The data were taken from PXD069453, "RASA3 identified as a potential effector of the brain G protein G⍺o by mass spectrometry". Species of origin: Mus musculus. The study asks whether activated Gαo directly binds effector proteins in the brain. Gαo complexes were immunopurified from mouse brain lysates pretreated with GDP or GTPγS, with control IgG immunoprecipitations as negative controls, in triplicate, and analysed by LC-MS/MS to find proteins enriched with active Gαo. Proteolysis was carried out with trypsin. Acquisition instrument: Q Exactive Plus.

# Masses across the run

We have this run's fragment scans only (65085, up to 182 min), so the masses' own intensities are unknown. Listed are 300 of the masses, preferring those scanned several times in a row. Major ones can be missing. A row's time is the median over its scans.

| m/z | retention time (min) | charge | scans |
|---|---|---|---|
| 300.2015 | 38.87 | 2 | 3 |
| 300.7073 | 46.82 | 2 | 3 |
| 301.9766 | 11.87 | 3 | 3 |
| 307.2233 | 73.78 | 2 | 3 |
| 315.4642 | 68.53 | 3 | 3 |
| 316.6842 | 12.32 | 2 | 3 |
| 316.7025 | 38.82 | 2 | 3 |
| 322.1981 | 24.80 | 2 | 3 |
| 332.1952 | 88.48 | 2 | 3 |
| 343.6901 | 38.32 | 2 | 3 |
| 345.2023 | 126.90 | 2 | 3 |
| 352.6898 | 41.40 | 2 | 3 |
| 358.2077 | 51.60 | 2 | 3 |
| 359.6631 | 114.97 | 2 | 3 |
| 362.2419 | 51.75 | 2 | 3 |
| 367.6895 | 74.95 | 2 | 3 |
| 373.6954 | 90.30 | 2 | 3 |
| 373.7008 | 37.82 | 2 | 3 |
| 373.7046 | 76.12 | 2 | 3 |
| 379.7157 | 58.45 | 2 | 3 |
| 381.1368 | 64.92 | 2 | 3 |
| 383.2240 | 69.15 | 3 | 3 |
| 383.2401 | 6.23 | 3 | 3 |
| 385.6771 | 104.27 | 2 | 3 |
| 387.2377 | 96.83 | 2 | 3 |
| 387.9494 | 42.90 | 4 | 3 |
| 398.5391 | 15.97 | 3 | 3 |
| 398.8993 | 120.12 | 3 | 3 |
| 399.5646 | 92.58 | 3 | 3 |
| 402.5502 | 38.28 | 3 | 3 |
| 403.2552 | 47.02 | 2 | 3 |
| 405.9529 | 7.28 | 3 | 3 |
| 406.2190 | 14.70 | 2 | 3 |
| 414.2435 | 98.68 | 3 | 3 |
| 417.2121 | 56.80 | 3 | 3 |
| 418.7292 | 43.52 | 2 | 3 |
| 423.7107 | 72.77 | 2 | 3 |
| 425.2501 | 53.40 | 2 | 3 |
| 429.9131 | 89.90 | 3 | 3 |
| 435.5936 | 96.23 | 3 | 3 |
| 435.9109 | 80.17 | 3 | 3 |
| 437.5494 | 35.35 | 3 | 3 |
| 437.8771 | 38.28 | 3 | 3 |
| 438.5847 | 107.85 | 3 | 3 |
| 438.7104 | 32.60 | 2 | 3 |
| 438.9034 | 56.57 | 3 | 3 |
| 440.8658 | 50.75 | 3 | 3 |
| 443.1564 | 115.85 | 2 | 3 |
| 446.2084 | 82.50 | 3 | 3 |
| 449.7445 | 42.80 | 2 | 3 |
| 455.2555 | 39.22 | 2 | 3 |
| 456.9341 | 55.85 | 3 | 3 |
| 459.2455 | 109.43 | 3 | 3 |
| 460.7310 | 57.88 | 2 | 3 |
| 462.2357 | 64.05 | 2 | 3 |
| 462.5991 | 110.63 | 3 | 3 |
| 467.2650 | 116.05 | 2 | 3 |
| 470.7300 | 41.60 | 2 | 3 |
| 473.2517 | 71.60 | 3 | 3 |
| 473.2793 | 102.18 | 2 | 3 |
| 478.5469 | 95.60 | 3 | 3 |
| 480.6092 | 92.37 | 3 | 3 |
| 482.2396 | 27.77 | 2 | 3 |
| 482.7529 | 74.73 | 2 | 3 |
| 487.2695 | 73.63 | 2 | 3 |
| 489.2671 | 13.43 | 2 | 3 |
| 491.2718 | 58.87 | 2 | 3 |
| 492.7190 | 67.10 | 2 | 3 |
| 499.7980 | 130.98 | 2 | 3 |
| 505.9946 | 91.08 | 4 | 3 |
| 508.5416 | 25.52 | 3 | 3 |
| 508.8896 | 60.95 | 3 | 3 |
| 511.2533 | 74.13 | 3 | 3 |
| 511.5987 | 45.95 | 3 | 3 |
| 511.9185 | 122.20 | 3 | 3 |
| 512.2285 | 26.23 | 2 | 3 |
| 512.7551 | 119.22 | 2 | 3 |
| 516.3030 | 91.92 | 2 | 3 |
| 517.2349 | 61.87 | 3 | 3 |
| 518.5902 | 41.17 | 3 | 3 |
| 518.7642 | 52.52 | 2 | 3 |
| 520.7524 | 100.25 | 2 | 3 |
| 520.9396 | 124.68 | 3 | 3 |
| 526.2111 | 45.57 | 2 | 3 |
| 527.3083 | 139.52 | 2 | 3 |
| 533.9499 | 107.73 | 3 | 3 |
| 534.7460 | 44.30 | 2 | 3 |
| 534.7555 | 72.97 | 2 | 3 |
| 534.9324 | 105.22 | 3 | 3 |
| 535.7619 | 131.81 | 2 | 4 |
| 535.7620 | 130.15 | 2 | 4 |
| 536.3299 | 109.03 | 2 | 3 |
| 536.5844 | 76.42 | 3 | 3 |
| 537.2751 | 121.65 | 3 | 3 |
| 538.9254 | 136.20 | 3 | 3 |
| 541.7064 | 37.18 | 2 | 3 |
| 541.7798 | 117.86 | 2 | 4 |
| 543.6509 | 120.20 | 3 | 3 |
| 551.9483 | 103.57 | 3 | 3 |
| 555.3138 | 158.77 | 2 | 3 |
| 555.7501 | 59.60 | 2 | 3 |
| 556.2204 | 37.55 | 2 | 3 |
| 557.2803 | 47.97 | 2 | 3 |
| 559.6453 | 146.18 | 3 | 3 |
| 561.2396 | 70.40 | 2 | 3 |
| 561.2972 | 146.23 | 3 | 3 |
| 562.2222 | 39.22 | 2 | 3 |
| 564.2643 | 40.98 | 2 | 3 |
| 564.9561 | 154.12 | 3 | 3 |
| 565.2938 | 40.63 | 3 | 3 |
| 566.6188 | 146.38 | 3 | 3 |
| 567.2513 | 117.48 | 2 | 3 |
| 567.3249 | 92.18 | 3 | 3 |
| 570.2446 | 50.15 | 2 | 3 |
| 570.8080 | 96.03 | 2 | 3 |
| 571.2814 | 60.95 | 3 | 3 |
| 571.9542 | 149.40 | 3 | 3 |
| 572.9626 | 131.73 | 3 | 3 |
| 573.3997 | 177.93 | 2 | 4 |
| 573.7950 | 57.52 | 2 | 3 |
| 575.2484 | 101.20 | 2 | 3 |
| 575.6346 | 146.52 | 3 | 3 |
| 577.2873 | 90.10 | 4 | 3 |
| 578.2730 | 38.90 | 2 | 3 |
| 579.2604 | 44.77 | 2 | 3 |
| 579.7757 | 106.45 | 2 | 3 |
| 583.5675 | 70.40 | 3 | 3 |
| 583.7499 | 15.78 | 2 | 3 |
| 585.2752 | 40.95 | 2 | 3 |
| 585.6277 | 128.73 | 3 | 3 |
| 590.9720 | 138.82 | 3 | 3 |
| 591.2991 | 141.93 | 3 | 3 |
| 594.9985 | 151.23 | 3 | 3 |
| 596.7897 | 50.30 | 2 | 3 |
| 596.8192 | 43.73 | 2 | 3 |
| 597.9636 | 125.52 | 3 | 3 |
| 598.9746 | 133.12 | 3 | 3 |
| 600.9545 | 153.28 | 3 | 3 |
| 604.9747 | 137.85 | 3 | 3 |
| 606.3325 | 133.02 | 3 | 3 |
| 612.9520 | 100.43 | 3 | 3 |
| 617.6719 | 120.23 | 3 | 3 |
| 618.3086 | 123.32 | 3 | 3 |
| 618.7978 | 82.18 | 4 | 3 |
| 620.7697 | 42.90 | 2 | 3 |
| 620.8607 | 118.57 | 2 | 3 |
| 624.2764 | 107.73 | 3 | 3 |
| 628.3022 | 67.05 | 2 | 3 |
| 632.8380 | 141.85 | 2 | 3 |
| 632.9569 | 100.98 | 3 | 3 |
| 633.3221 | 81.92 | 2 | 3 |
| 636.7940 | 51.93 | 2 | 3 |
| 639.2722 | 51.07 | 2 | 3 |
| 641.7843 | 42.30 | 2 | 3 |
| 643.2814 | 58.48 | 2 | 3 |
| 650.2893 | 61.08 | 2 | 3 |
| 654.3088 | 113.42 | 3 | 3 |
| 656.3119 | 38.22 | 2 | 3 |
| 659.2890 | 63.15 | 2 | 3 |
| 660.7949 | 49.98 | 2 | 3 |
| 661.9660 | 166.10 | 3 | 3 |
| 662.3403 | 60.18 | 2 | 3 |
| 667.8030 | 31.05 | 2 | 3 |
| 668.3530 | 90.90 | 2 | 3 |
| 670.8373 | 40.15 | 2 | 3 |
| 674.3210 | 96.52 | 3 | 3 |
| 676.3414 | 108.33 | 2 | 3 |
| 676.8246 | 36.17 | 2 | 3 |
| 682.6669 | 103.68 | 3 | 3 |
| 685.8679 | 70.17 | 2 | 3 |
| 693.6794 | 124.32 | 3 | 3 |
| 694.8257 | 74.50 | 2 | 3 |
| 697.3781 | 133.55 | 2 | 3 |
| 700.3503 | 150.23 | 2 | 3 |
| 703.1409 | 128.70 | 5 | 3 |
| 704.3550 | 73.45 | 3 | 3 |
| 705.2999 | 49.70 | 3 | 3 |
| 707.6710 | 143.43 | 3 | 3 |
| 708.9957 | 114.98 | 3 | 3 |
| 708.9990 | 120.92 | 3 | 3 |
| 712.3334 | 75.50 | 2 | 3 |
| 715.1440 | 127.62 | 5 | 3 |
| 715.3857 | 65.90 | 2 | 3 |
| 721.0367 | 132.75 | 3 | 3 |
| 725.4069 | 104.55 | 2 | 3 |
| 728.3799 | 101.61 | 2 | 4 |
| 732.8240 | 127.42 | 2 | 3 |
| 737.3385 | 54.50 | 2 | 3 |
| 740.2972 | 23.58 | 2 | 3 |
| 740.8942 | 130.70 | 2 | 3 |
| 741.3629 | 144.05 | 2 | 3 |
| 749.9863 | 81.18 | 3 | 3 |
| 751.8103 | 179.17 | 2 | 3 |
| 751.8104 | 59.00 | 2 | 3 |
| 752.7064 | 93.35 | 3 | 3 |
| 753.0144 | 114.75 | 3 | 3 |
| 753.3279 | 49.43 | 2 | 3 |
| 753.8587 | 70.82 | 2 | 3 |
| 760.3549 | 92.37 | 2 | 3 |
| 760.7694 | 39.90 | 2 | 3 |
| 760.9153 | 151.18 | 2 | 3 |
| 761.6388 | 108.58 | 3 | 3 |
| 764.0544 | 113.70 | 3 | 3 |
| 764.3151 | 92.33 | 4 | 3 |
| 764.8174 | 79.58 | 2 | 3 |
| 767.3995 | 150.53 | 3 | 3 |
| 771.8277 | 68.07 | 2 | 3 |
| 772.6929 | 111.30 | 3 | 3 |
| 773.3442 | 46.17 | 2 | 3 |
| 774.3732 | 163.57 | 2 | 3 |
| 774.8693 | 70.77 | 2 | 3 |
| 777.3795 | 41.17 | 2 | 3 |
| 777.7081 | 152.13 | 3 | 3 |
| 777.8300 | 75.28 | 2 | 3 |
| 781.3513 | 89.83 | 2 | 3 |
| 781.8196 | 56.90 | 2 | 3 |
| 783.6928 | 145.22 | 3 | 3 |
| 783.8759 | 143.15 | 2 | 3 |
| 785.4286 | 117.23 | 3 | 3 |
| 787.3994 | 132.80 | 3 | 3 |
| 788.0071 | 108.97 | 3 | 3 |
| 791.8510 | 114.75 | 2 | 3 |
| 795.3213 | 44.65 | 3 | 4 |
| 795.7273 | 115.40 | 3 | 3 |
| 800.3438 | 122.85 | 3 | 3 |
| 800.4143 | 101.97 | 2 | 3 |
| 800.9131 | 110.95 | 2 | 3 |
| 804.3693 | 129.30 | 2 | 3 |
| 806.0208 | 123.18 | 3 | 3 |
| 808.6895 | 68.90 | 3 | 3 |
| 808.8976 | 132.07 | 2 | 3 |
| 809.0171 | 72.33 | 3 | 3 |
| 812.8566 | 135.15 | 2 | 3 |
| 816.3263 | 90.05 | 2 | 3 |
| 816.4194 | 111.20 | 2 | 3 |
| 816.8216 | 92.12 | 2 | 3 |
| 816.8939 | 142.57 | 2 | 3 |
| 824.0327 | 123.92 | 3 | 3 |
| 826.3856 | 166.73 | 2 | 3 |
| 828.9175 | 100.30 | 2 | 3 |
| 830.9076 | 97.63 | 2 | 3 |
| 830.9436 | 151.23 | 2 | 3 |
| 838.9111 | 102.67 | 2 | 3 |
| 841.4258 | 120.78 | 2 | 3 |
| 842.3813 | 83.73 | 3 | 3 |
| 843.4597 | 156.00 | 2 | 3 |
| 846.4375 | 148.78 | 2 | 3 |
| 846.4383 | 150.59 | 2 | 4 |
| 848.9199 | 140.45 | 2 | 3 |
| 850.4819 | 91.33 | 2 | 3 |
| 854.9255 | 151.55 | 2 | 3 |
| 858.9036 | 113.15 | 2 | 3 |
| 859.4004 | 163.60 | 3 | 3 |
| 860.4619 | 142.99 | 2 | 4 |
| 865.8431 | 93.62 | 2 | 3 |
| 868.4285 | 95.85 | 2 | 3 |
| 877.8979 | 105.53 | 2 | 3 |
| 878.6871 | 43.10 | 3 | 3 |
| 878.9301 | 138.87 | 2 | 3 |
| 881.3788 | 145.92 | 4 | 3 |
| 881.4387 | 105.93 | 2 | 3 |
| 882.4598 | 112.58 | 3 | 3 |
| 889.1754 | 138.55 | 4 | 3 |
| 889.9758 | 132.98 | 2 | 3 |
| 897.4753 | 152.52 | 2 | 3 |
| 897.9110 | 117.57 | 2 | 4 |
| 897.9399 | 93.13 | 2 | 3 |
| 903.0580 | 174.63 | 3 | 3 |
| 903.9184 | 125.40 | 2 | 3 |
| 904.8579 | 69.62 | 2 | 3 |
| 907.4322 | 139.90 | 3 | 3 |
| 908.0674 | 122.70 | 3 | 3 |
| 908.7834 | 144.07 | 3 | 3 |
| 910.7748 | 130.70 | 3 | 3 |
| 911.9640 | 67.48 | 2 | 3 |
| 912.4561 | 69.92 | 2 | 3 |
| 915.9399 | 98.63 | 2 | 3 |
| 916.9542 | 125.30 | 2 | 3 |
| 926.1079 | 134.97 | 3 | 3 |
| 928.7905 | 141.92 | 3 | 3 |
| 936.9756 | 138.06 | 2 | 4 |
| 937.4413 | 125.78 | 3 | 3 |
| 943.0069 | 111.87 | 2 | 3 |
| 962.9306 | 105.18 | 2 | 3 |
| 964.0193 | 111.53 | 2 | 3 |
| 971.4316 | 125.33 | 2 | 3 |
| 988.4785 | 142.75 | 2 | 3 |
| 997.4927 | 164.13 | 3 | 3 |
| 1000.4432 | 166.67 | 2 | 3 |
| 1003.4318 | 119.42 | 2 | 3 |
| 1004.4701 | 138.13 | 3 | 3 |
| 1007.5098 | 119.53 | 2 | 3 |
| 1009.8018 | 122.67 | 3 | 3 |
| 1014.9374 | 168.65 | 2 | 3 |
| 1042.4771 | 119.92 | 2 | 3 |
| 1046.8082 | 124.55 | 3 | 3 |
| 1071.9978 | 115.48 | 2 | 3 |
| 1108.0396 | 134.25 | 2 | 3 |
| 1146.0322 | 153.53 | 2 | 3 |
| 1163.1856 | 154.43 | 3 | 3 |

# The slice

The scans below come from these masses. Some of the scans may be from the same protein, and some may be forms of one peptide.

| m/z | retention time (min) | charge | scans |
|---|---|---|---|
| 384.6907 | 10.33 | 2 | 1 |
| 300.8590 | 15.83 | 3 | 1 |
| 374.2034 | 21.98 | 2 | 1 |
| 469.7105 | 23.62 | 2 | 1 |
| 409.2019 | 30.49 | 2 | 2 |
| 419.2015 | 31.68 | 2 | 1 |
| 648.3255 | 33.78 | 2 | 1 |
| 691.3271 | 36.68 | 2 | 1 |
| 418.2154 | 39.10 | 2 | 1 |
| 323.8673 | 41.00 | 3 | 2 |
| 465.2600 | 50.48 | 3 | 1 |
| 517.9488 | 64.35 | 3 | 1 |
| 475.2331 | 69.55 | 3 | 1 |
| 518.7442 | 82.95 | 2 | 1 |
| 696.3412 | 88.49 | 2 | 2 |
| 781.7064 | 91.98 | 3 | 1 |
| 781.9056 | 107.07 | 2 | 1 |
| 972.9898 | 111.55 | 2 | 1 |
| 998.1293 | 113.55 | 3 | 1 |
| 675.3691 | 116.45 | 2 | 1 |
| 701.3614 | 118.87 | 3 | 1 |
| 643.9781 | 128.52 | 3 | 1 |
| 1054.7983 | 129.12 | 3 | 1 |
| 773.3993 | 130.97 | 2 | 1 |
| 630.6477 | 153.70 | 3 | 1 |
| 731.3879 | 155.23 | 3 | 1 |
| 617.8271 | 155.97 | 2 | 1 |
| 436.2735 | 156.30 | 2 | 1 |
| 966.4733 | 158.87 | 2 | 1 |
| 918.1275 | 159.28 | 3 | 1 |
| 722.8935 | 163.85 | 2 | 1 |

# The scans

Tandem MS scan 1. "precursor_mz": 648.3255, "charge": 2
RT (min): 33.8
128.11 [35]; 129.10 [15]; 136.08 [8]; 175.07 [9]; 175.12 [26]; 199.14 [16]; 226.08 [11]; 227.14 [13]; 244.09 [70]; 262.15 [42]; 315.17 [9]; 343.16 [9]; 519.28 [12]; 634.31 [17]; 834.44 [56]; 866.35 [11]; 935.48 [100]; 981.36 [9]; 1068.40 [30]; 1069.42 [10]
Ion assignments:
b2: 175.07
y1: 175.12
b3-H2O: 244.09
y2: 262.15
b4-H2O: 343.16
y4: 519.28
y5: 634.31
y7: 834.44
y8: 935.48
Candidates, best first: {"SSSVTSIDKESR": "99%"}

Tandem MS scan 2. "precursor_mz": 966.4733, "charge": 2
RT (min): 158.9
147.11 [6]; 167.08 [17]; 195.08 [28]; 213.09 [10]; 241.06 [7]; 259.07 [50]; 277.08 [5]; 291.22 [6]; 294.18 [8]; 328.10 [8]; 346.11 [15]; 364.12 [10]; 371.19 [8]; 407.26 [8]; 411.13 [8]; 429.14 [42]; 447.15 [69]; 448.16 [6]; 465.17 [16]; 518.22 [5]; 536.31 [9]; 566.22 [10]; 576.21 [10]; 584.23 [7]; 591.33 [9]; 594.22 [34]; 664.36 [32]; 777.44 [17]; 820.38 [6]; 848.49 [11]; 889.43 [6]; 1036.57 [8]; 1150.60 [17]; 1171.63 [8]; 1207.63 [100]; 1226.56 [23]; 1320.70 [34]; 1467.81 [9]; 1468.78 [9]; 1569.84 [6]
Ion assignments:
y1: 147.11
b2-CH4SO: 213.09
b2-H2O: 259.07
b2: 277.08
y2: 294.18
b3-H2O: 346.11
b3: 364.12
internal IQE: 371.19
y3: 407.26
b4-H2O: 447.15
b4: 465.17
y4: 536.31
b5-H2O: 594.22
y5: 664.36
y6: 777.44
y7: 848.49
y9: 1036.57
y10: 1150.60
y11: 1207.63
y12: 1320.70
Candidates, best first: {"(ac)-M(ox)SSTFIGNSTAIQELFK": "90%"}

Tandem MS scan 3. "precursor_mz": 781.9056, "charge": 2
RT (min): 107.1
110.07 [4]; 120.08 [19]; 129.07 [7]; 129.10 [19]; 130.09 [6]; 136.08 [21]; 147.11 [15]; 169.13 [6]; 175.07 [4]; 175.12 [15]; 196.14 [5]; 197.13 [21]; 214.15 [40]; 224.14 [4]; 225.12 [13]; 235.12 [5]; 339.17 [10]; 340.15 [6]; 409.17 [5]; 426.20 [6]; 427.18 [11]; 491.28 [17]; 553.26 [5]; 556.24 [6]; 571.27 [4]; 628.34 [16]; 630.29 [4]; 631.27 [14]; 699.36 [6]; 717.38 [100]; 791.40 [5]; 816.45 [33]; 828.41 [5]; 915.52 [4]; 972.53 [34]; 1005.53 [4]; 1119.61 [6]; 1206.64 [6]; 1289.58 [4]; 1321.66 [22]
Ion assignments:
immonium F: 120.08
y1-H2O: 129.10
y1-NH3: 130.09
y1: 147.11
internal VP-CO: 169.13
internal VP: 197.13
a2: 214.15
b2-H2O: 224.14
b2-NH3: 225.12
b3-H2O: 339.17
b3-NH3: 340.15
b4-H2O: 426.20
b4-NH3: 427.18
y5: 491.28
internal PESGSL: 571.27
b6-H2O: 630.29
b6-NH3: 631.27
y7-H2O: 699.36
y7: 717.38
y8: 816.45
y9: 915.52
y10: 972.53
y11: 1119.61
y12: 1206.64
y13: 1321.66
Candidates, best first: {"QIDSFGVVPESGSLK": "99%"}

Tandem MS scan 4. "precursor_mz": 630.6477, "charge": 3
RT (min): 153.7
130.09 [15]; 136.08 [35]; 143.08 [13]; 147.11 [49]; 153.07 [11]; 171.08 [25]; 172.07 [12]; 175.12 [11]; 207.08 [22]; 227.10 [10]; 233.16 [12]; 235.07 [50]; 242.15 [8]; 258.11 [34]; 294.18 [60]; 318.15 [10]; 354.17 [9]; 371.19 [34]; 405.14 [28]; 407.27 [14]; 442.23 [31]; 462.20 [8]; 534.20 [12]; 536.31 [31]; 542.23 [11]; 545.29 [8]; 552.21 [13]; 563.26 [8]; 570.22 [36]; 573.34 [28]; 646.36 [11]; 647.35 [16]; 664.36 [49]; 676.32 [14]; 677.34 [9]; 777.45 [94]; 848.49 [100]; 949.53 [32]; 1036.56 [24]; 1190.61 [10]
Compared with scan 2, the neutral mass is about 42.01 Da lighter. The peaks in common include that scan's y1, y2, y3, y4, y5, y6, y7 and y9. Moved by the same mass: scan 2's b2 to 235.07.
Ion assignments:
y1-NH3: 130.09
y1: 147.11
b2-CH4SO: 171.08
internal GN: 172.07
a2: 207.08
b2: 235.07
internal IQ: 242.15
b3-CH4SO: 258.11
y2: 294.18
internal IQE: 371.19
b4-H2O: 405.14
y3: 407.27
internal AIQE: 442.23
y4: 536.31
a5: 542.23
b5-H2O: 552.21
b5: 570.22
y5-H2O: 646.36
y5-NH3: 647.35
y5: 664.36
y6: 777.45
y7: 848.49
y8: 949.53
y9: 1036.56
y11-NH3: 1190.61
Candidates, best first: {"M(ox)SSTFIGNSTAIQELFK": "99%"}

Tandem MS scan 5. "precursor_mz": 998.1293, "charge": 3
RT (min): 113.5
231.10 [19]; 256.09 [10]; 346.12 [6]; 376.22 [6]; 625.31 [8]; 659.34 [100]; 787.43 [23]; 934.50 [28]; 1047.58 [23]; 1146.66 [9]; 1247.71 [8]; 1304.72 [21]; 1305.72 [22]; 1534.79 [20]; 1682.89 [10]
Ion assignments:
b2: 231.10
b3: 346.12
y3: 376.22
y6: 659.34
y7: 787.43
y8: 934.50
y9: 1047.58
y10: 1146.66
y12: 1304.72
y12 13C: 1305.72
Candidates, best first: {"TEDGTANAGSDYEFTEGTVIFKPGETQK": "90%"}

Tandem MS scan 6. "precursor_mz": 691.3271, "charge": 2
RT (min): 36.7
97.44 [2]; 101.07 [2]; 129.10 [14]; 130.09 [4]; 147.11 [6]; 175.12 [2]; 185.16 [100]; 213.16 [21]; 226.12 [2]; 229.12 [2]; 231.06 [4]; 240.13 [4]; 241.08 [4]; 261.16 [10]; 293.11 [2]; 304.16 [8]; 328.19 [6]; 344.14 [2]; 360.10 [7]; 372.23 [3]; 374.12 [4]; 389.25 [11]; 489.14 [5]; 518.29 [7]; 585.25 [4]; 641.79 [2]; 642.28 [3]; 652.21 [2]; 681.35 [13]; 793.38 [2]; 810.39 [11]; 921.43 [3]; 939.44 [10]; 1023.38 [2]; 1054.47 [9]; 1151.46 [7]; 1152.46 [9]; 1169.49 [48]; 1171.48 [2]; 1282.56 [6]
Ion assignments:
y1-H2O: 129.10
y1-NH3: 130.09
y1: 147.11
a2: 185.16
b2: 213.16
internal ID: 229.12
internal DD: 231.06
y2: 261.16
internal EY: 293.11
b3: 328.19
internal IDD: 344.14
internal DDE: 360.10
y3-NH3: 372.23
internal DEE: 374.12
y3: 389.25
internal DDEE: 489.14
y4: 518.29
y9++: 585.25
y10++: 641.79
y5: 681.35
y6: 810.39
y7-H2O: 921.43
y7: 939.44
y8: 1054.47
y9-NH3: 1152.46
y9: 1169.49
y10: 1282.56
Candidates, best first: {"VIDDEEYEKNK": "99%"}

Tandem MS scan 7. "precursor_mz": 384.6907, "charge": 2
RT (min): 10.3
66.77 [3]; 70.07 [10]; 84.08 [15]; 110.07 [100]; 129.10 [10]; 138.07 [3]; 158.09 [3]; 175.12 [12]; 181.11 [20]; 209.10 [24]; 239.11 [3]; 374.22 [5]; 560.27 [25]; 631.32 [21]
Ion assignments:
immonium H: 110.07
y1-NH3: 158.09
y1: 175.12
a2: 181.11
b2: 209.10
y3: 374.22
y5: 560.27
y6: 631.32
Candidates, best first: {"HAADQAR": "98%"}

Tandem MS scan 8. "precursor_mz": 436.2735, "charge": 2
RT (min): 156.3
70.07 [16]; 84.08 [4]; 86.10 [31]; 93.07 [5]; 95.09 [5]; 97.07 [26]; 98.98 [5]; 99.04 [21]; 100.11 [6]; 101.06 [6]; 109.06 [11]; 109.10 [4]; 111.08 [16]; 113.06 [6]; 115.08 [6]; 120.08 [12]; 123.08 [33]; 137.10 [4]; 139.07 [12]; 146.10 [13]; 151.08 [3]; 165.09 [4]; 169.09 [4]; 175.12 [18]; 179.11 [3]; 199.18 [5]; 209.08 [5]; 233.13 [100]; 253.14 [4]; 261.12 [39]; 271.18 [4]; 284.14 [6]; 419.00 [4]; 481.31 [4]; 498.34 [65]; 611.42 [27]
Ion assignments:
immonium P: 70.07
immonium L/I: 86.10
y1: 175.12
a2: 233.13
b2: 261.12
y2-NH3: 271.18
y4-NH3: 481.31
y4: 498.34
y5: 611.42
Candidates, best first: {"M(ox)LLPLLR": "85%"}

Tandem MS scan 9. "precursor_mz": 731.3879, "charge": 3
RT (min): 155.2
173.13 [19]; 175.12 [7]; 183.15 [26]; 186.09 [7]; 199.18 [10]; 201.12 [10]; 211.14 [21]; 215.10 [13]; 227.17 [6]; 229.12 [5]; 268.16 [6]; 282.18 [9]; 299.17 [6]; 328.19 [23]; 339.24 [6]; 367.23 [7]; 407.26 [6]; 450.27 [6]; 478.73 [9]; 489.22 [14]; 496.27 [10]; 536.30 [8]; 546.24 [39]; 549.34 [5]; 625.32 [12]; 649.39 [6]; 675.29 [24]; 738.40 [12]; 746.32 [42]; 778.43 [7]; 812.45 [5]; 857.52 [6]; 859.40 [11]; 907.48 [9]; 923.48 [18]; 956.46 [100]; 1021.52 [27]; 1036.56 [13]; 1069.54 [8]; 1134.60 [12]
Ion assignments:
a2: 173.13
y1: 175.12
internal LP-CO: 183.15
internal GQ: 186.09
b2: 201.12
internal LP: 211.14
internal VE: 229.12
internal PLG: 268.16
internal PLA: 282.18
internal LGQ: 299.17
internal PLGV: 367.23
b5-H2O: 450.27
y9++: 478.73
y4: 489.22
internal PLGVE: 496.27
y5: 546.24
b6-H2O: 549.34
internal PLGVEE: 625.32
y6: 675.29
y7: 746.32
y8: 859.40
y9: 956.46
y10: 1069.54
Candidates, best first: {"SLPLGVEELGQLPLAEGPC(cam)GR": "90%"}

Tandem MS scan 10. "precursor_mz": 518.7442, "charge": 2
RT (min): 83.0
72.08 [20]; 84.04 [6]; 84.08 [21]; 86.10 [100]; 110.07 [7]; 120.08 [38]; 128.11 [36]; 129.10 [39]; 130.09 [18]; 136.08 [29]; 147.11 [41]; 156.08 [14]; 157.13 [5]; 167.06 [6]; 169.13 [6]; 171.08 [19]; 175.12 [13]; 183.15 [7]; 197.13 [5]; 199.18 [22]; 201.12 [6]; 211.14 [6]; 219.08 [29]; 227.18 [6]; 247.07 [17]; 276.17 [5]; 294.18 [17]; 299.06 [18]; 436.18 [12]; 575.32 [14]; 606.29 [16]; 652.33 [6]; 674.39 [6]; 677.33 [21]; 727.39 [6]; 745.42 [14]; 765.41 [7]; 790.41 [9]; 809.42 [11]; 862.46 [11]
Ion assignments:
immonium E-H2O: 84.04
immonium K-NH3: 84.08
immonium L/I: 86.10
y1-H2O: 129.10
y1-NH3: 130.09
y1: 147.11
a2: 219.08
b2: 247.07
y3: 436.18
y5: 606.29
y6: 677.33
y7: 790.41
Candidates, best first: {"DMLAGIC(cam)EK": "99%"}

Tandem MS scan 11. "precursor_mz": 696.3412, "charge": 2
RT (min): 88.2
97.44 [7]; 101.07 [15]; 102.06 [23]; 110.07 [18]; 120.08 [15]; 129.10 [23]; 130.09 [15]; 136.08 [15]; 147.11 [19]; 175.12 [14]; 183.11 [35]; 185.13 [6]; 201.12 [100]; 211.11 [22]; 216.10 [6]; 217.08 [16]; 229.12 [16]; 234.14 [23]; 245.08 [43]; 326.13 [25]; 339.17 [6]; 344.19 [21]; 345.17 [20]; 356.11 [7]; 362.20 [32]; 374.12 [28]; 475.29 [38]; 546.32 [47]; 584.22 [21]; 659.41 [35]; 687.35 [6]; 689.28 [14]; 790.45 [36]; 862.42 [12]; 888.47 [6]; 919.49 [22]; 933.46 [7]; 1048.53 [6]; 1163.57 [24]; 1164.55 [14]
Ion assignments:
immonium Q: 101.07
a1: 102.06
y1-H2O: 129.10
y1-NH3: 130.09
y1: 147.11
internal LA: 185.13
a2: 201.12
b2-H2O: 211.11
internal QS: 216.10
internal DE-CO: 217.08
b2: 229.12
y2: 234.14
internal DE: 245.08
b3-H2O: 326.13
y3-H2O: 344.19
y3-NH3: 345.17
internal DEQ(deam)-H2O: 356.11
y3: 362.20
internal DEQ(deam): 374.12
y4: 475.29
y5: 546.32
b5-H2O: 584.22
y6: 659.41
y7: 790.45
y8: 919.49
y9: 1048.53
y10: 1163.57
Candidates, best first: {"EVDEQ(deam)MLAIQSK": "99%"}

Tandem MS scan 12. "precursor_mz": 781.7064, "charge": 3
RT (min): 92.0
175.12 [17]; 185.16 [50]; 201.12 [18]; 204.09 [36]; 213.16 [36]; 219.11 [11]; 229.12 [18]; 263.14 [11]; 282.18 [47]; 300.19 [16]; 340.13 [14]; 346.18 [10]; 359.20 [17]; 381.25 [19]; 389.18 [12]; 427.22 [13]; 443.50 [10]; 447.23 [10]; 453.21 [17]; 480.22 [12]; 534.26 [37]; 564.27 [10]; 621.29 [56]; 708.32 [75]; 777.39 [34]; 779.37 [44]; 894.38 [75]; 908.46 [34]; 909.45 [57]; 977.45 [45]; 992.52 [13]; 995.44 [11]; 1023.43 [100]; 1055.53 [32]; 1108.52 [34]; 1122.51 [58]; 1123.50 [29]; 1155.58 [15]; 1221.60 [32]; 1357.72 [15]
Ion assignments:
y1: 175.12
internal LV-CO: 185.16
internal SL: 201.12
internal LV: 213.16
internal VE: 229.12
b3: 340.13
y3: 346.18
y4: 447.23
b4: 453.21
y5: 534.26
y6: 621.29
y7: 708.32
y8: 779.37
y9: 894.38
b10-H2O: 977.45
b10: 995.44
y10: 1023.43
b11: 1108.52
y11: 1122.51
b12: 1221.60
Candidates, best first: {"DSHLPPSSSSLLVEDASSSTGNR": "99%"}

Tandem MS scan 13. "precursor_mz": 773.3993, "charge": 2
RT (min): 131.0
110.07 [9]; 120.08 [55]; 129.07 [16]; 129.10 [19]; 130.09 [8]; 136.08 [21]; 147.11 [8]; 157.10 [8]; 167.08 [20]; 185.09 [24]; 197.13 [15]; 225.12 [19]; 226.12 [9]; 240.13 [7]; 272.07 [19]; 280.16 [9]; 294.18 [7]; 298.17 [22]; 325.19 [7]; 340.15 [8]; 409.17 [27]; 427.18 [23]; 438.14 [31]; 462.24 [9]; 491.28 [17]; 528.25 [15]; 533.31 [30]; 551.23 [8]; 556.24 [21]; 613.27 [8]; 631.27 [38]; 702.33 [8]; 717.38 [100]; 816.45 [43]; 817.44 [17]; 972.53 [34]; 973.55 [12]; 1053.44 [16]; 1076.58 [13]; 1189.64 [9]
Relative to scan 3, the neutral mass is about 17.01 Da lighter. Recurring here: scan 3's y1, y5, y7, y8 and y10.
Ion assignments:
immonium F: 120.08
y1-H2O: 129.10
y1-NH3: 130.09
y1: 147.11
internal GV: 157.10
a2: 197.13
b2: 225.12
b3: 340.15
b4-H2O: 409.17
b4: 427.18
y5: 491.28
b5-H2O: 556.24
b6-H2O: 613.27
b6: 631.27
y7: 717.38
y8: 816.45
y10: 972.53
Candidates, best first: {"(pyro)-QIDSFGVVPESGSLK": "90%"}

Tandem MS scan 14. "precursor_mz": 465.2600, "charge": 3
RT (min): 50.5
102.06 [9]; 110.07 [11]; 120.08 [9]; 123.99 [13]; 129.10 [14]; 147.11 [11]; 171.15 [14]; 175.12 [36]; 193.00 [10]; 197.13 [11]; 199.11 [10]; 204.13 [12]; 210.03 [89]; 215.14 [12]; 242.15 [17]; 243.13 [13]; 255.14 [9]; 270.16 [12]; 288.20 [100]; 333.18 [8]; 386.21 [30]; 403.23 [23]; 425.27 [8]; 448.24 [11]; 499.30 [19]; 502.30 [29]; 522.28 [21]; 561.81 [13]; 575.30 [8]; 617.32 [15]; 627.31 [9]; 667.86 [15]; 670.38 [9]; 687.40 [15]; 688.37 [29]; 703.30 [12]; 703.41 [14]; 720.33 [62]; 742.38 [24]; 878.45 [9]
Ion assignments:
immonium E: 102.06
y1: 175.12
y2-NH3: 255.14
b4++: 270.16
y4: 386.21
b8++: 448.24
y5: 499.30
b4-NH3: 522.28
b11++: 561.81
y8: 742.38
b8-NH3: 878.45
Candidates, best first: {"RRPEIGGELGGPR": "99%"}

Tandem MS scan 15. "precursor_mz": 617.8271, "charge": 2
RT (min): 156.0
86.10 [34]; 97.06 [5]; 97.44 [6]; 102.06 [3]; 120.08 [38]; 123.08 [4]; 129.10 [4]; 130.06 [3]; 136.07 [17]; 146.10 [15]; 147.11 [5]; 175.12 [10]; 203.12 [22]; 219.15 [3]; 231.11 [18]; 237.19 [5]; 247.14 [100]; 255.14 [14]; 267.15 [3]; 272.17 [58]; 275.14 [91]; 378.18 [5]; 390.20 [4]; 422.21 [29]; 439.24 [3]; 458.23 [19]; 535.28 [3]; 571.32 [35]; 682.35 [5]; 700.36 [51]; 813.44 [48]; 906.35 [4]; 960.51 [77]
Ion assignments:
immonium L/I: 86.10
immonium E: 102.06
immonium F: 120.08
y1: 175.12
a2: 247.14
y2-NH3: 255.14
y2: 272.17
b2: 275.14
internal FIE: 390.20
b3: 422.21
y4: 458.23
b4: 535.28
y5: 571.32
y6-H2O: 682.35
y6: 700.36
y7: 813.44
y8: 960.51
Candidates, best first: {"(+26)-TFFIEIGEPR": "75%"}

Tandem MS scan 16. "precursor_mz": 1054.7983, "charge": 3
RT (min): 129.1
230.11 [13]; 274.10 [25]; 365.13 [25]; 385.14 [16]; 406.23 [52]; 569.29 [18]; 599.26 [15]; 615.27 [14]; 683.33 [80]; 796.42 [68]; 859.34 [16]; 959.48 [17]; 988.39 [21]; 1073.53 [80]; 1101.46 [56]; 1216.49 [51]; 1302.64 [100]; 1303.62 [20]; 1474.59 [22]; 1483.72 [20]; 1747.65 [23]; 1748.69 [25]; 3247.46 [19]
Ion assignments:
internal TQ: 230.11
internal TGD: 274.10
b3: 365.13
y4: 406.23
y5: 569.29
b5: 615.27
y6: 683.33
y7: 796.42
b7: 859.34
y8: 959.48
b8: 988.39
y9: 1073.53
b9: 1101.46
b10: 1216.49
y11: 1302.64
b12: 1474.59
b15: 1747.65
Candidates, best first: {"C(cam)GFIHEDELDEETGDITQNYINYGTTK": "99%"}

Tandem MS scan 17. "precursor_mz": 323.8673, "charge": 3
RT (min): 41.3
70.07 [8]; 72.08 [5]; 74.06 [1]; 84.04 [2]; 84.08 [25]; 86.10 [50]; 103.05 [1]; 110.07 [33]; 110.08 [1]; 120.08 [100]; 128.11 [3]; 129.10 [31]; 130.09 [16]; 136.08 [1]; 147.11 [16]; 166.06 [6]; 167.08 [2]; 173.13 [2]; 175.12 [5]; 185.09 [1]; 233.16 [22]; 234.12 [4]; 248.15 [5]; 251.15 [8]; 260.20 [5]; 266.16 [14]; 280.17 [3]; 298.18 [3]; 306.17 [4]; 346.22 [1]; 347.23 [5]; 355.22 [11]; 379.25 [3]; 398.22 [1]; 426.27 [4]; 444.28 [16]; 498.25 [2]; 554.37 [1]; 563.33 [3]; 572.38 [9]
Ion assignments:
immonium P: 70.07
y1++: 74.06
immonium K-NH3: 84.08
immonium L/I: 86.10
immonium H: 110.07
immonium F: 120.08
y1-H2O: 129.10
y1-NH3: 130.09
y1: 147.11
internal PS-H2O: 167.08
internal PS: 185.09
a2: 233.16
internal IH: 251.15
y2: 260.20
internal HK: 266.16
internal PSL-H2O: 280.17
internal PSL: 298.18
y6-H2O++: 346.22
y3: 347.23
y6++: 355.22
internal IHK: 379.25
b3: 398.22
y4-H2O: 426.27
y4: 444.28
y5-H2O: 554.37
y5: 572.38
Candidates, best first: {"FIHKPSLK": "99%"}

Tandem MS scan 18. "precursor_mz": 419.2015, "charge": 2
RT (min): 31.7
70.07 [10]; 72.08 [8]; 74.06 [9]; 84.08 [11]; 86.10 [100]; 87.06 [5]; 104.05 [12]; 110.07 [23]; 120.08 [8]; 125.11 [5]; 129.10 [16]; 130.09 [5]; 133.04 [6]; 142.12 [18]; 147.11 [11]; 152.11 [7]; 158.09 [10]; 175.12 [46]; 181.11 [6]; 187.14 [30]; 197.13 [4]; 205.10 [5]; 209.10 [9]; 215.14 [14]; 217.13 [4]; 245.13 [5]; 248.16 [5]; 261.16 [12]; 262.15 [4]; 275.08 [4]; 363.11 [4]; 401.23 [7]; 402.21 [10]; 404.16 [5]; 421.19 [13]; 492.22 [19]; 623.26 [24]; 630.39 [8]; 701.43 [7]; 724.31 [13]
Ion assignments:
immonium T: 74.06
immonium K-NH3: 84.08
immonium L/I: 86.10
immonium N: 87.06
immonium M: 104.05
y1-H2O: 129.10
y1-NH3: 130.09
immonium C(cam): 133.04
y1: 147.11
a2: 187.14
b2-H2O: 197.13
b2: 215.14
y2: 261.16
internal C(cam)N: 275.08
internal MAC(cam): 363.11
y3-NH3: 404.16
y3: 421.19
y4: 492.22
y5: 623.26
y6: 724.31
Candidates, best first: {"LTMAC(cam)NK": "99%"}

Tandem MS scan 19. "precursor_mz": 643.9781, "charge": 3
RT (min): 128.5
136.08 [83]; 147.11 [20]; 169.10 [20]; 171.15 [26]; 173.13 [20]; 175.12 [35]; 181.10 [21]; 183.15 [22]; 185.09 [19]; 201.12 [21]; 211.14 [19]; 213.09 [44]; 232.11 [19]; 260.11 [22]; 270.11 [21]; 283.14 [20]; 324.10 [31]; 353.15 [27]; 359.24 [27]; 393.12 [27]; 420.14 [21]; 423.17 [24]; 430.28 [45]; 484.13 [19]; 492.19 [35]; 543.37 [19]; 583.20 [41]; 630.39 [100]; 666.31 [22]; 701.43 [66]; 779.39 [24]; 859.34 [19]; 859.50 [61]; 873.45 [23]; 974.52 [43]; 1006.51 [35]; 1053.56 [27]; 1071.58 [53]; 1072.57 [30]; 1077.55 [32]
Ion assignments:
immonium Y: 136.08
internal SL-CO: 173.13
y1: 175.12
internal LP-CO: 183.15
internal PD-CO: 185.09
internal SL: 201.12
internal LP: 211.14
internal PD: 213.09
internal C(cam)V-CO: 232.11
internal C(cam)V: 260.11
internal PDG: 270.11
b2: 324.10
y3: 359.24
internal C(cam)C(cam)V: 420.14
internal C(cam)VY: 423.17
y4: 430.28
b3: 484.13
y5: 543.37
b4: 583.20
y6: 630.39
y7: 701.43
b6: 859.34
y9: 859.50
y10: 974.52
y11-H2O: 1053.56
y11: 1071.58
Candidates, best first: {"YC(cam)C(cam)VYLPDGTASLALAR": "99%"}

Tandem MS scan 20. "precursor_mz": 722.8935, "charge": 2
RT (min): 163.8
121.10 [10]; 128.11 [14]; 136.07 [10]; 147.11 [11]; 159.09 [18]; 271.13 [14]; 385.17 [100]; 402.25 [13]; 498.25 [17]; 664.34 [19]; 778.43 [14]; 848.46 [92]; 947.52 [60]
Ion assignments:
a1: 128.11
b2: 271.13
b3: 385.17
y3: 402.25
b4: 498.25
y5: 664.34
y7: 848.46
y8: 947.52
Candidates, best first: {"(ac)-LDNLVAIFDINR": "90%"}

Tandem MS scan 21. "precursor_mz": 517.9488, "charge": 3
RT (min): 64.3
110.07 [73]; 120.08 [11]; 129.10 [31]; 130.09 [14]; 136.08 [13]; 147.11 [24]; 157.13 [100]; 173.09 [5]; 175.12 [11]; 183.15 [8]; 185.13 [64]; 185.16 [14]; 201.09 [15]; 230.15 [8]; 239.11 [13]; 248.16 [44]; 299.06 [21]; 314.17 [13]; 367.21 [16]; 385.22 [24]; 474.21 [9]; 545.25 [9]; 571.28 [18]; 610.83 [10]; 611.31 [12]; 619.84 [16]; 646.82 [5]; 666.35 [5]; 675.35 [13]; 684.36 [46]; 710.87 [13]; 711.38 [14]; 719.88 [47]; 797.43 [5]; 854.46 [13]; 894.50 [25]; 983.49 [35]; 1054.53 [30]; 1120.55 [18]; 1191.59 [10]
Ion assignments:
immonium H: 110.07
y1-H2O: 129.10
y1-NH3: 130.09
y1: 147.11
a2: 157.13
internal AE-CO: 173.09
b2: 185.13
internal AE: 201.09
y2-H2O: 230.15
internal HT: 239.11
y2: 248.16
b3: 314.17
y3-H2O: 367.21
y3: 385.22
internal EMGR: 474.21
y5: 571.28
y11-H2O++: 610.83
y11++: 619.84
y12-H2O++: 675.35
y13-H2O++: 710.87
y13-H2O++ 13C: 711.38
y13++: 719.88
y8: 894.50
Candidates, best first: {"IAEMGRPILGEHTK": "99%"}

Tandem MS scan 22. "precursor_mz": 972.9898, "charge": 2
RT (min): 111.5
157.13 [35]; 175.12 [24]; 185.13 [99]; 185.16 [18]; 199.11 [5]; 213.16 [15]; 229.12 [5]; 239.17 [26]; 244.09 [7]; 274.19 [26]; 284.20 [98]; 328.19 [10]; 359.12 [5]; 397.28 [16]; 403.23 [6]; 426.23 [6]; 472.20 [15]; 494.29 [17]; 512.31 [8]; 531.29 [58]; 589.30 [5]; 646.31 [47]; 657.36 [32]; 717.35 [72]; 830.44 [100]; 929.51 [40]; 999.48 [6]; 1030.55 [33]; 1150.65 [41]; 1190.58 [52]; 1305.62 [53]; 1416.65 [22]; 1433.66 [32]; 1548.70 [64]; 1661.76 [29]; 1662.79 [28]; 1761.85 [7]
Ion assignments:
a2: 157.13
y1: 175.12
b2: 185.13
internal LV-CO: 185.16
internal LV: 213.16
internal LD: 229.12
internal DQ: 244.09
y2: 274.19
b3: 284.20
internal VLD: 328.19
internal DQD: 359.12
b4: 397.28
y3: 403.23
b5-H2O: 494.29
b5: 512.31
y4: 531.29
y5: 646.31
y6: 717.35
y7: 830.44
y8: 929.51
y9: 1030.55
y10: 1190.58
y11: 1305.62
y12-NH3: 1416.65
y12: 1433.66
y13: 1548.70
Candidates, best first: {"ALVLDQDC(cam)TVLADQEVR": "99%"}

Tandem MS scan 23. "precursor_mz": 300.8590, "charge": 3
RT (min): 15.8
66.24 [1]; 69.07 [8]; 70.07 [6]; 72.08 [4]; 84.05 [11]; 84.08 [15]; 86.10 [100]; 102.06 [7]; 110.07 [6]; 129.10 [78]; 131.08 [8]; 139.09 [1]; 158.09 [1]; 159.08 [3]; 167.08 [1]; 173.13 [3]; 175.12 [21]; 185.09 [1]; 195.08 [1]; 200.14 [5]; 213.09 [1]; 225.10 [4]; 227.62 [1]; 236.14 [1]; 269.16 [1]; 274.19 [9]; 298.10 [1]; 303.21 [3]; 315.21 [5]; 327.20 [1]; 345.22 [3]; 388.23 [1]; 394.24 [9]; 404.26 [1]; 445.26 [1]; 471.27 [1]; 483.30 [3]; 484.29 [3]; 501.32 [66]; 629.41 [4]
Ion assignments:
immonium P: 70.07
immonium K-NH3: 84.08
immonium L/I: 86.10
internal SA-CO: 131.08
y1-NH3: 158.09
internal SA: 159.08
a2: 173.13
y1: 175.12
internal AK: 200.14
y2: 303.21
y5++: 315.21
internal KPT: 327.20
y7++: 394.24
y3: 404.26
y4-H2O: 483.30
y4-NH3: 484.29
y4: 501.32
y5: 629.41
Candidates, best first: {"ISAKPTKR": "99%"}

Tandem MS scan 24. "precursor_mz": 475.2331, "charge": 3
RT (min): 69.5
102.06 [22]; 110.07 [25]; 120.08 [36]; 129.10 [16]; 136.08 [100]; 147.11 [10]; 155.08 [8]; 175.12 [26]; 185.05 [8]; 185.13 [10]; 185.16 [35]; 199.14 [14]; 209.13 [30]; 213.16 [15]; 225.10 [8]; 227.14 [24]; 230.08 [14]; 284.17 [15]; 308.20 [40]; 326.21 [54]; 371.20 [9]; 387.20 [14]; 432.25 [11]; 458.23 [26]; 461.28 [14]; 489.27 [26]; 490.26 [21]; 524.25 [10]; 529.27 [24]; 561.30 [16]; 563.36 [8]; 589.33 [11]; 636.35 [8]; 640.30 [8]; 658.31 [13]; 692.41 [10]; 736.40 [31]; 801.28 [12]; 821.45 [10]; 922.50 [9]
Ion assignments:
immonium E: 102.06
immonium H: 110.07
y1-H2O: 129.10
immonium Y: 136.08
y1: 147.11
a2: 199.14
b2-H2O: 209.13
internal SH: 225.10
b2: 227.14
y2: 284.17
b3-H2O: 308.20
b3: 326.21
y3: 371.20
y4: 458.23
a4: 461.28
b4: 489.27
y5: 529.27
y6-H2O: 640.30
y6: 658.31
Candidates, best first: {"(+26)-ISVYYNEASSHK": "90%"}

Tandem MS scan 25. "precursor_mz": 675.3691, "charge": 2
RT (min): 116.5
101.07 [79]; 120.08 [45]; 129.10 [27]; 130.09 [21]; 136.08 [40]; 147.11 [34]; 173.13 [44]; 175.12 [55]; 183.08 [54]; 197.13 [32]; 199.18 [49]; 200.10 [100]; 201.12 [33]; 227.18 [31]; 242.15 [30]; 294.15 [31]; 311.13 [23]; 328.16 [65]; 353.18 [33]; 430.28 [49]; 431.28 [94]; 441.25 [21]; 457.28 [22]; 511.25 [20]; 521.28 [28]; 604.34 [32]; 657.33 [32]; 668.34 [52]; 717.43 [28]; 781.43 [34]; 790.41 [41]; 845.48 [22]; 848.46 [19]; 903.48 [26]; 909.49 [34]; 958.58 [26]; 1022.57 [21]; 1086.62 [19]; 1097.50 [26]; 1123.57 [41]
Ion assignments:
immonium Q: 101.07
immonium F: 120.08
y1-H2O: 129.10
y1-NH3: 130.09
y1: 147.11
b2-NH3: 183.08
b2: 200.10
y2: 294.15
b3-NH3: 311.13
b3: 328.16
b4: 441.25
y4-CH4SO: 457.28
y4: 521.28
y5-CH4SO: 604.34
y5: 668.34
y6-CH4SO: 717.43
y6: 781.43
y7-CH4SO: 845.48
y7: 909.49
y8-CH4SO: 958.58
y8: 1022.57
Candidates, best first: {"AQQLQIFNLM(ox)K": "99%"}

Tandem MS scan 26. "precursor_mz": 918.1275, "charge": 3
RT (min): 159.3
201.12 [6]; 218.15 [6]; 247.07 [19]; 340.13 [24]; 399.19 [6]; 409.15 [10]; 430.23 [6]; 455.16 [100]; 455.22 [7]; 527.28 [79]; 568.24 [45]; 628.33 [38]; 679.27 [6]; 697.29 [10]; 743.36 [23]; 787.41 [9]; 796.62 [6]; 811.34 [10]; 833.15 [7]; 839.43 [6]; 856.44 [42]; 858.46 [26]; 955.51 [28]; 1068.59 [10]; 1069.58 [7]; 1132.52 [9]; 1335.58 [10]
Ion assignments:
y2-NH3: 201.12
y2: 218.15
internal MD: 247.07
b3-NH3: 340.13
y4: 430.23
b4-NH3: 455.16
y5: 527.28
b5-NH3: 568.24
y6: 628.33
b6-NH3: 697.29
y7: 743.36
b7-NH3: 811.34
y8: 856.44
y9: 955.51
y10: 1068.59
Candidates, best first: {"QPMDLENPVSSVASQTLVLDTPPDAK": "90%"}

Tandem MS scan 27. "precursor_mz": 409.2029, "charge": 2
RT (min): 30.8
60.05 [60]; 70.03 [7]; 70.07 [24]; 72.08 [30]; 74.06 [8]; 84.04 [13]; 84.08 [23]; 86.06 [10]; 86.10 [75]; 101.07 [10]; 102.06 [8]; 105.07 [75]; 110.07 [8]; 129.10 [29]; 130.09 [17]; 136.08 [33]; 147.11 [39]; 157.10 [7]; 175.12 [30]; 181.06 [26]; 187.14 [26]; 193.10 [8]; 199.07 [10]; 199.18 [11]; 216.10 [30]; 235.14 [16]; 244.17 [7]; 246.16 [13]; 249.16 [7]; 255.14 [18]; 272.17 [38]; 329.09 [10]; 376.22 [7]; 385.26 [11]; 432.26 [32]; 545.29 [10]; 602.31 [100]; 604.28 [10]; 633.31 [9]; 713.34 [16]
Ion assignments:
a1: 60.05
immonium P: 70.07
immonium Q-NH3: 84.04
immonium L/I: 86.10
immonium Q: 101.07
y1: 175.12
b2-NH3: 199.07
b2: 216.10
y2-NH3: 255.14
y2: 272.17
y3: 385.26
y4: 545.29
y5: 602.31
y6-NH3: 713.34
Candidates, best first: {"SQGC(cam)LPR": "99%"}

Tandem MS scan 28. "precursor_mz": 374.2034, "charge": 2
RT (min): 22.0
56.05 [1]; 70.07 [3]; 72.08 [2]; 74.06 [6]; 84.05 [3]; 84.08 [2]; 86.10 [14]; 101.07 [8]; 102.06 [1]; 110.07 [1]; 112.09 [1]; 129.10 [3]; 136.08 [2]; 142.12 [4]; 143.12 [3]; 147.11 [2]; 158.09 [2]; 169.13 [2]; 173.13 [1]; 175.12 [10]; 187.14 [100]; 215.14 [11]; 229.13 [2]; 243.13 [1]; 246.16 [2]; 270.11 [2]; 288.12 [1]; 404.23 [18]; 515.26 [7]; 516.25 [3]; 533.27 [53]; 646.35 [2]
Ion assignments:
a1: 74.06
immonium E-H2O: 84.05
immonium L/I: 86.10
immonium E: 102.06
immonium R-NH3: 112.09
y1-NH3: 158.09
y1: 175.12
a2: 187.14
b2: 215.14
y2-NH3: 229.13
internal IE: 243.13
y2: 246.16
internal EGT-H2O: 270.11
internal EGT: 288.12
y4: 404.23
y5-H2O: 515.26
y5: 533.27
y6: 646.35
Candidates, best first: {"TIEGTAR": "99%"}

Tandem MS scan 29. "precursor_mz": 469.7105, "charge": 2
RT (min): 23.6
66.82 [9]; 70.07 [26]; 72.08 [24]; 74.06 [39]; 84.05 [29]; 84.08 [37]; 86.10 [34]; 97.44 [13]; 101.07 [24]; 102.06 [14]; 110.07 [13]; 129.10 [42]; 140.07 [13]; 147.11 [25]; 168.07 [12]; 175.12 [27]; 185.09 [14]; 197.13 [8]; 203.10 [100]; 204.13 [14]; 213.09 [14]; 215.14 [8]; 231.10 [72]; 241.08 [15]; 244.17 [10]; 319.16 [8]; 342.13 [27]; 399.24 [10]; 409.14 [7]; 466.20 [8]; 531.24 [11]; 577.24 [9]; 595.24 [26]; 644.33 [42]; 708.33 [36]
Ion assignments:
a1: 74.06
immonium E-H2O: 84.05
immonium K-NH3: 84.08
immonium L/I: 86.10
immonium E: 102.06
y1-H2O: 129.10
y1: 147.11
a2: 203.10
y2: 204.13
b2-H2O: 213.09
b2: 231.10
y3: 319.16
y4: 466.20
y5-CH4SO: 531.24
y5: 595.24
y6-CH4SO: 644.33
y6: 708.33
Candidates, best first: {"TEIEM(ox)DGK": "99%"}

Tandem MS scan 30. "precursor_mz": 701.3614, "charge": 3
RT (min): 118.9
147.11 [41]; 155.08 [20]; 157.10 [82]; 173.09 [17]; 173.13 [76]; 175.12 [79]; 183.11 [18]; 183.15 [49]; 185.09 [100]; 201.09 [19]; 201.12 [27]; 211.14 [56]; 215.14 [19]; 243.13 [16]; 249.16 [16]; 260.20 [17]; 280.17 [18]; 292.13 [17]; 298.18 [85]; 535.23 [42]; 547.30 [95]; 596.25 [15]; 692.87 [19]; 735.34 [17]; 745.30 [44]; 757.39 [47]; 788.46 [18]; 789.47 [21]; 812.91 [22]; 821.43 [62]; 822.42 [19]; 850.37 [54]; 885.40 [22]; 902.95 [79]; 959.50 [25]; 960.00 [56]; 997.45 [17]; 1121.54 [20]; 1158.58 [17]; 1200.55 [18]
Ion assignments:
a2: 157.10
internal AE-CO: 173.09
y1: 175.12
internal PL-CO: 183.15
b2: 185.09
internal AE: 201.09
internal PL: 211.14
b3-H2O: 280.17
internal YQ: 292.13
b3: 298.18
y12++: 692.87
y13++: 757.39
y14-NH3++: 812.91
y14++: 821.43
y15++: 902.95
y16++: 959.50
y16++ 13C: 960.00
Candidates, best first: {"SPLYQEC(cam)LLAEAEGRPLR": "90%"}

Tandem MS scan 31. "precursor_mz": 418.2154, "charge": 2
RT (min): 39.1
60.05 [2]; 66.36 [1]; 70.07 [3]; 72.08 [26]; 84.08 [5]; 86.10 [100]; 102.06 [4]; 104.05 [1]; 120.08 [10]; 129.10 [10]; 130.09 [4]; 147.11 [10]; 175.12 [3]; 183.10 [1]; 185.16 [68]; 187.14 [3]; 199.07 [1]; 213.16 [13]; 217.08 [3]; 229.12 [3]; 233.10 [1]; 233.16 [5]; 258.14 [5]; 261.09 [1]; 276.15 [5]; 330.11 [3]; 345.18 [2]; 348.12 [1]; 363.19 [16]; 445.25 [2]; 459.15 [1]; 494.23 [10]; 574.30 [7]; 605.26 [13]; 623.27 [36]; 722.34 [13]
Ion assignments:
immonium S: 60.05
immonium V: 72.08
immonium K-NH3: 84.08
immonium L/I: 86.10
immonium E: 102.06
immonium M: 104.05
y1-H2O: 129.10
y1-NH3: 130.09
y1: 147.11
a2: 185.16
internal SE-H2O: 199.07
b2: 213.16
internal SE: 217.08
internal VE: 229.12
internal EM-CO: 233.10
y2-H2O: 258.14
internal EM: 261.09
y2: 276.15
internal EMS-H2O: 330.11
y3-H2O: 345.18
internal EMS: 348.12
y3: 363.19
y4: 494.23
y5-H2O: 605.26
y5: 623.27
y6: 722.34
Candidates, best first: {"LVEMSEK": "99%"}

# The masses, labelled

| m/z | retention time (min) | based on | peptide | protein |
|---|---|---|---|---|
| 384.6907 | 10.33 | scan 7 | HAADQAR | Slc8a1 |
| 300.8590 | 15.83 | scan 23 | ISAKPTKR | Rgs14 |
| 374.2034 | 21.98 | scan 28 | TIEGTAR | Slc8a1 |
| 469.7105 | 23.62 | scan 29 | TEIEM(ox)DGK | Slc8a1 |
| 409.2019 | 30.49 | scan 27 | SQGC(cam)LPR | Rgs14 |
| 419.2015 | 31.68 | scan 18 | LTMAC(cam)NK | FLG2 of Homo sapiens, a contaminant |
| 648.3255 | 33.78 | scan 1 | SSSVTSIDKESR | Stxbp5 |
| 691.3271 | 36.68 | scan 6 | VIDDEEYEKNK | Slc8a1 |
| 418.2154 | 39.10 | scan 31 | LVEMSEK | Slc8a1 (or a close relative) |
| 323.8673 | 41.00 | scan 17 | FIHKPSLK | Alg2 |
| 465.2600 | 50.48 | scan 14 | RRPEIGGELGGPR | Slc8a1 |
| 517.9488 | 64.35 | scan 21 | IAEMGRPILGEHTK | Slc8a1 |
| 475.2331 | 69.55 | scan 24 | (+26)-ISVYYNEASSHK | Tubb3 |
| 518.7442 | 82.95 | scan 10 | DMLAGIC(cam)EK | Rgs14 |
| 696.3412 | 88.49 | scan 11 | EVDEQ(deam)MLAIQSK | Tubb3 |
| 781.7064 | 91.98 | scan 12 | DSHLPPSSSSLLVEDASSSTGNR | Rgs14 |
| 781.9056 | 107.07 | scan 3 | QIDSFGVVPESGSLK | Rab11fip2 |
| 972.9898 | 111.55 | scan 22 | ALVLDQDC(cam)TVLADQEVR | Rgs14 |
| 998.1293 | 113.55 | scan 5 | TEDGTANAGSDYEFTEGTVIFKPGETQK | a variant or close relative of Slc8a1 |
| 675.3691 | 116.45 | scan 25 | AQQLQIFNLM(ox)K | Rgs14 |
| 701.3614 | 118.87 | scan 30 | SPLYQEC(cam)LLAEAEGRPLR | Rgs14 |
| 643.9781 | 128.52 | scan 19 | YC(cam)C(cam)VYLPDGTASLALAR | Rgs14 |
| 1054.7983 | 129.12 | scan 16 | C(cam)GFIHEDELDEETGDITQNYINYGTTK | Slc17a6 |
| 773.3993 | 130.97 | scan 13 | (pyro)-QIDSFGVVPESGSLK | Rab11fip2 |
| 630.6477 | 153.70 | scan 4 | M(ox)SSTFIGNSTAIQELFK | Tubb3 |
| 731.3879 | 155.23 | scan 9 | SLPLGVEELGQLPLAEGPC(cam)GR | Rgs14 |
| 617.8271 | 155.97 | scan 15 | (+26)-TFFIEIGEPR (uncertain) | Slc8a1, if the peptide is right |
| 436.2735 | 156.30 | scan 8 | M(ox)LLPLLR | Rab12 |
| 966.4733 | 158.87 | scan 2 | (ac)-M(ox)SSTFIGNSTAIQELFK | Tubb3 |
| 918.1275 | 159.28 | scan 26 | QPMDLENPVSSVASQTLVLDTPPDAK | Rgs14 |
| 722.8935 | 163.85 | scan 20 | (ac)-LDNLVAIFDINR | Tkt |

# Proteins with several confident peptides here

- Scans 2, 4, 11 and 24: 3 peptides of Tubulin beta-3 chain (Tubb3, Q9ERD7). These scans cover residues 47-58, 325-336 and 363-379 of its 450 residues.
- Scans 5, 6, 7, 14, 21, 28, 29 and 31: 8 peptides of Sodium/calcium exchanger 1 (Slc8a1, P70414) or of its close relatives. Scan 15 may belong here too.
- Scans 9, 10, 12, 19, 22, 23, 25, 26, 27 and 30: 10 peptides of Regulator of G-protein signaling 14 (Rgs14, P97492). These scans cover residues 157-167, 177-194, 218-238, 304-320, 327-335, 354-370, 390-397, 425-450, 462-468 and 473-495 of its 547 residues.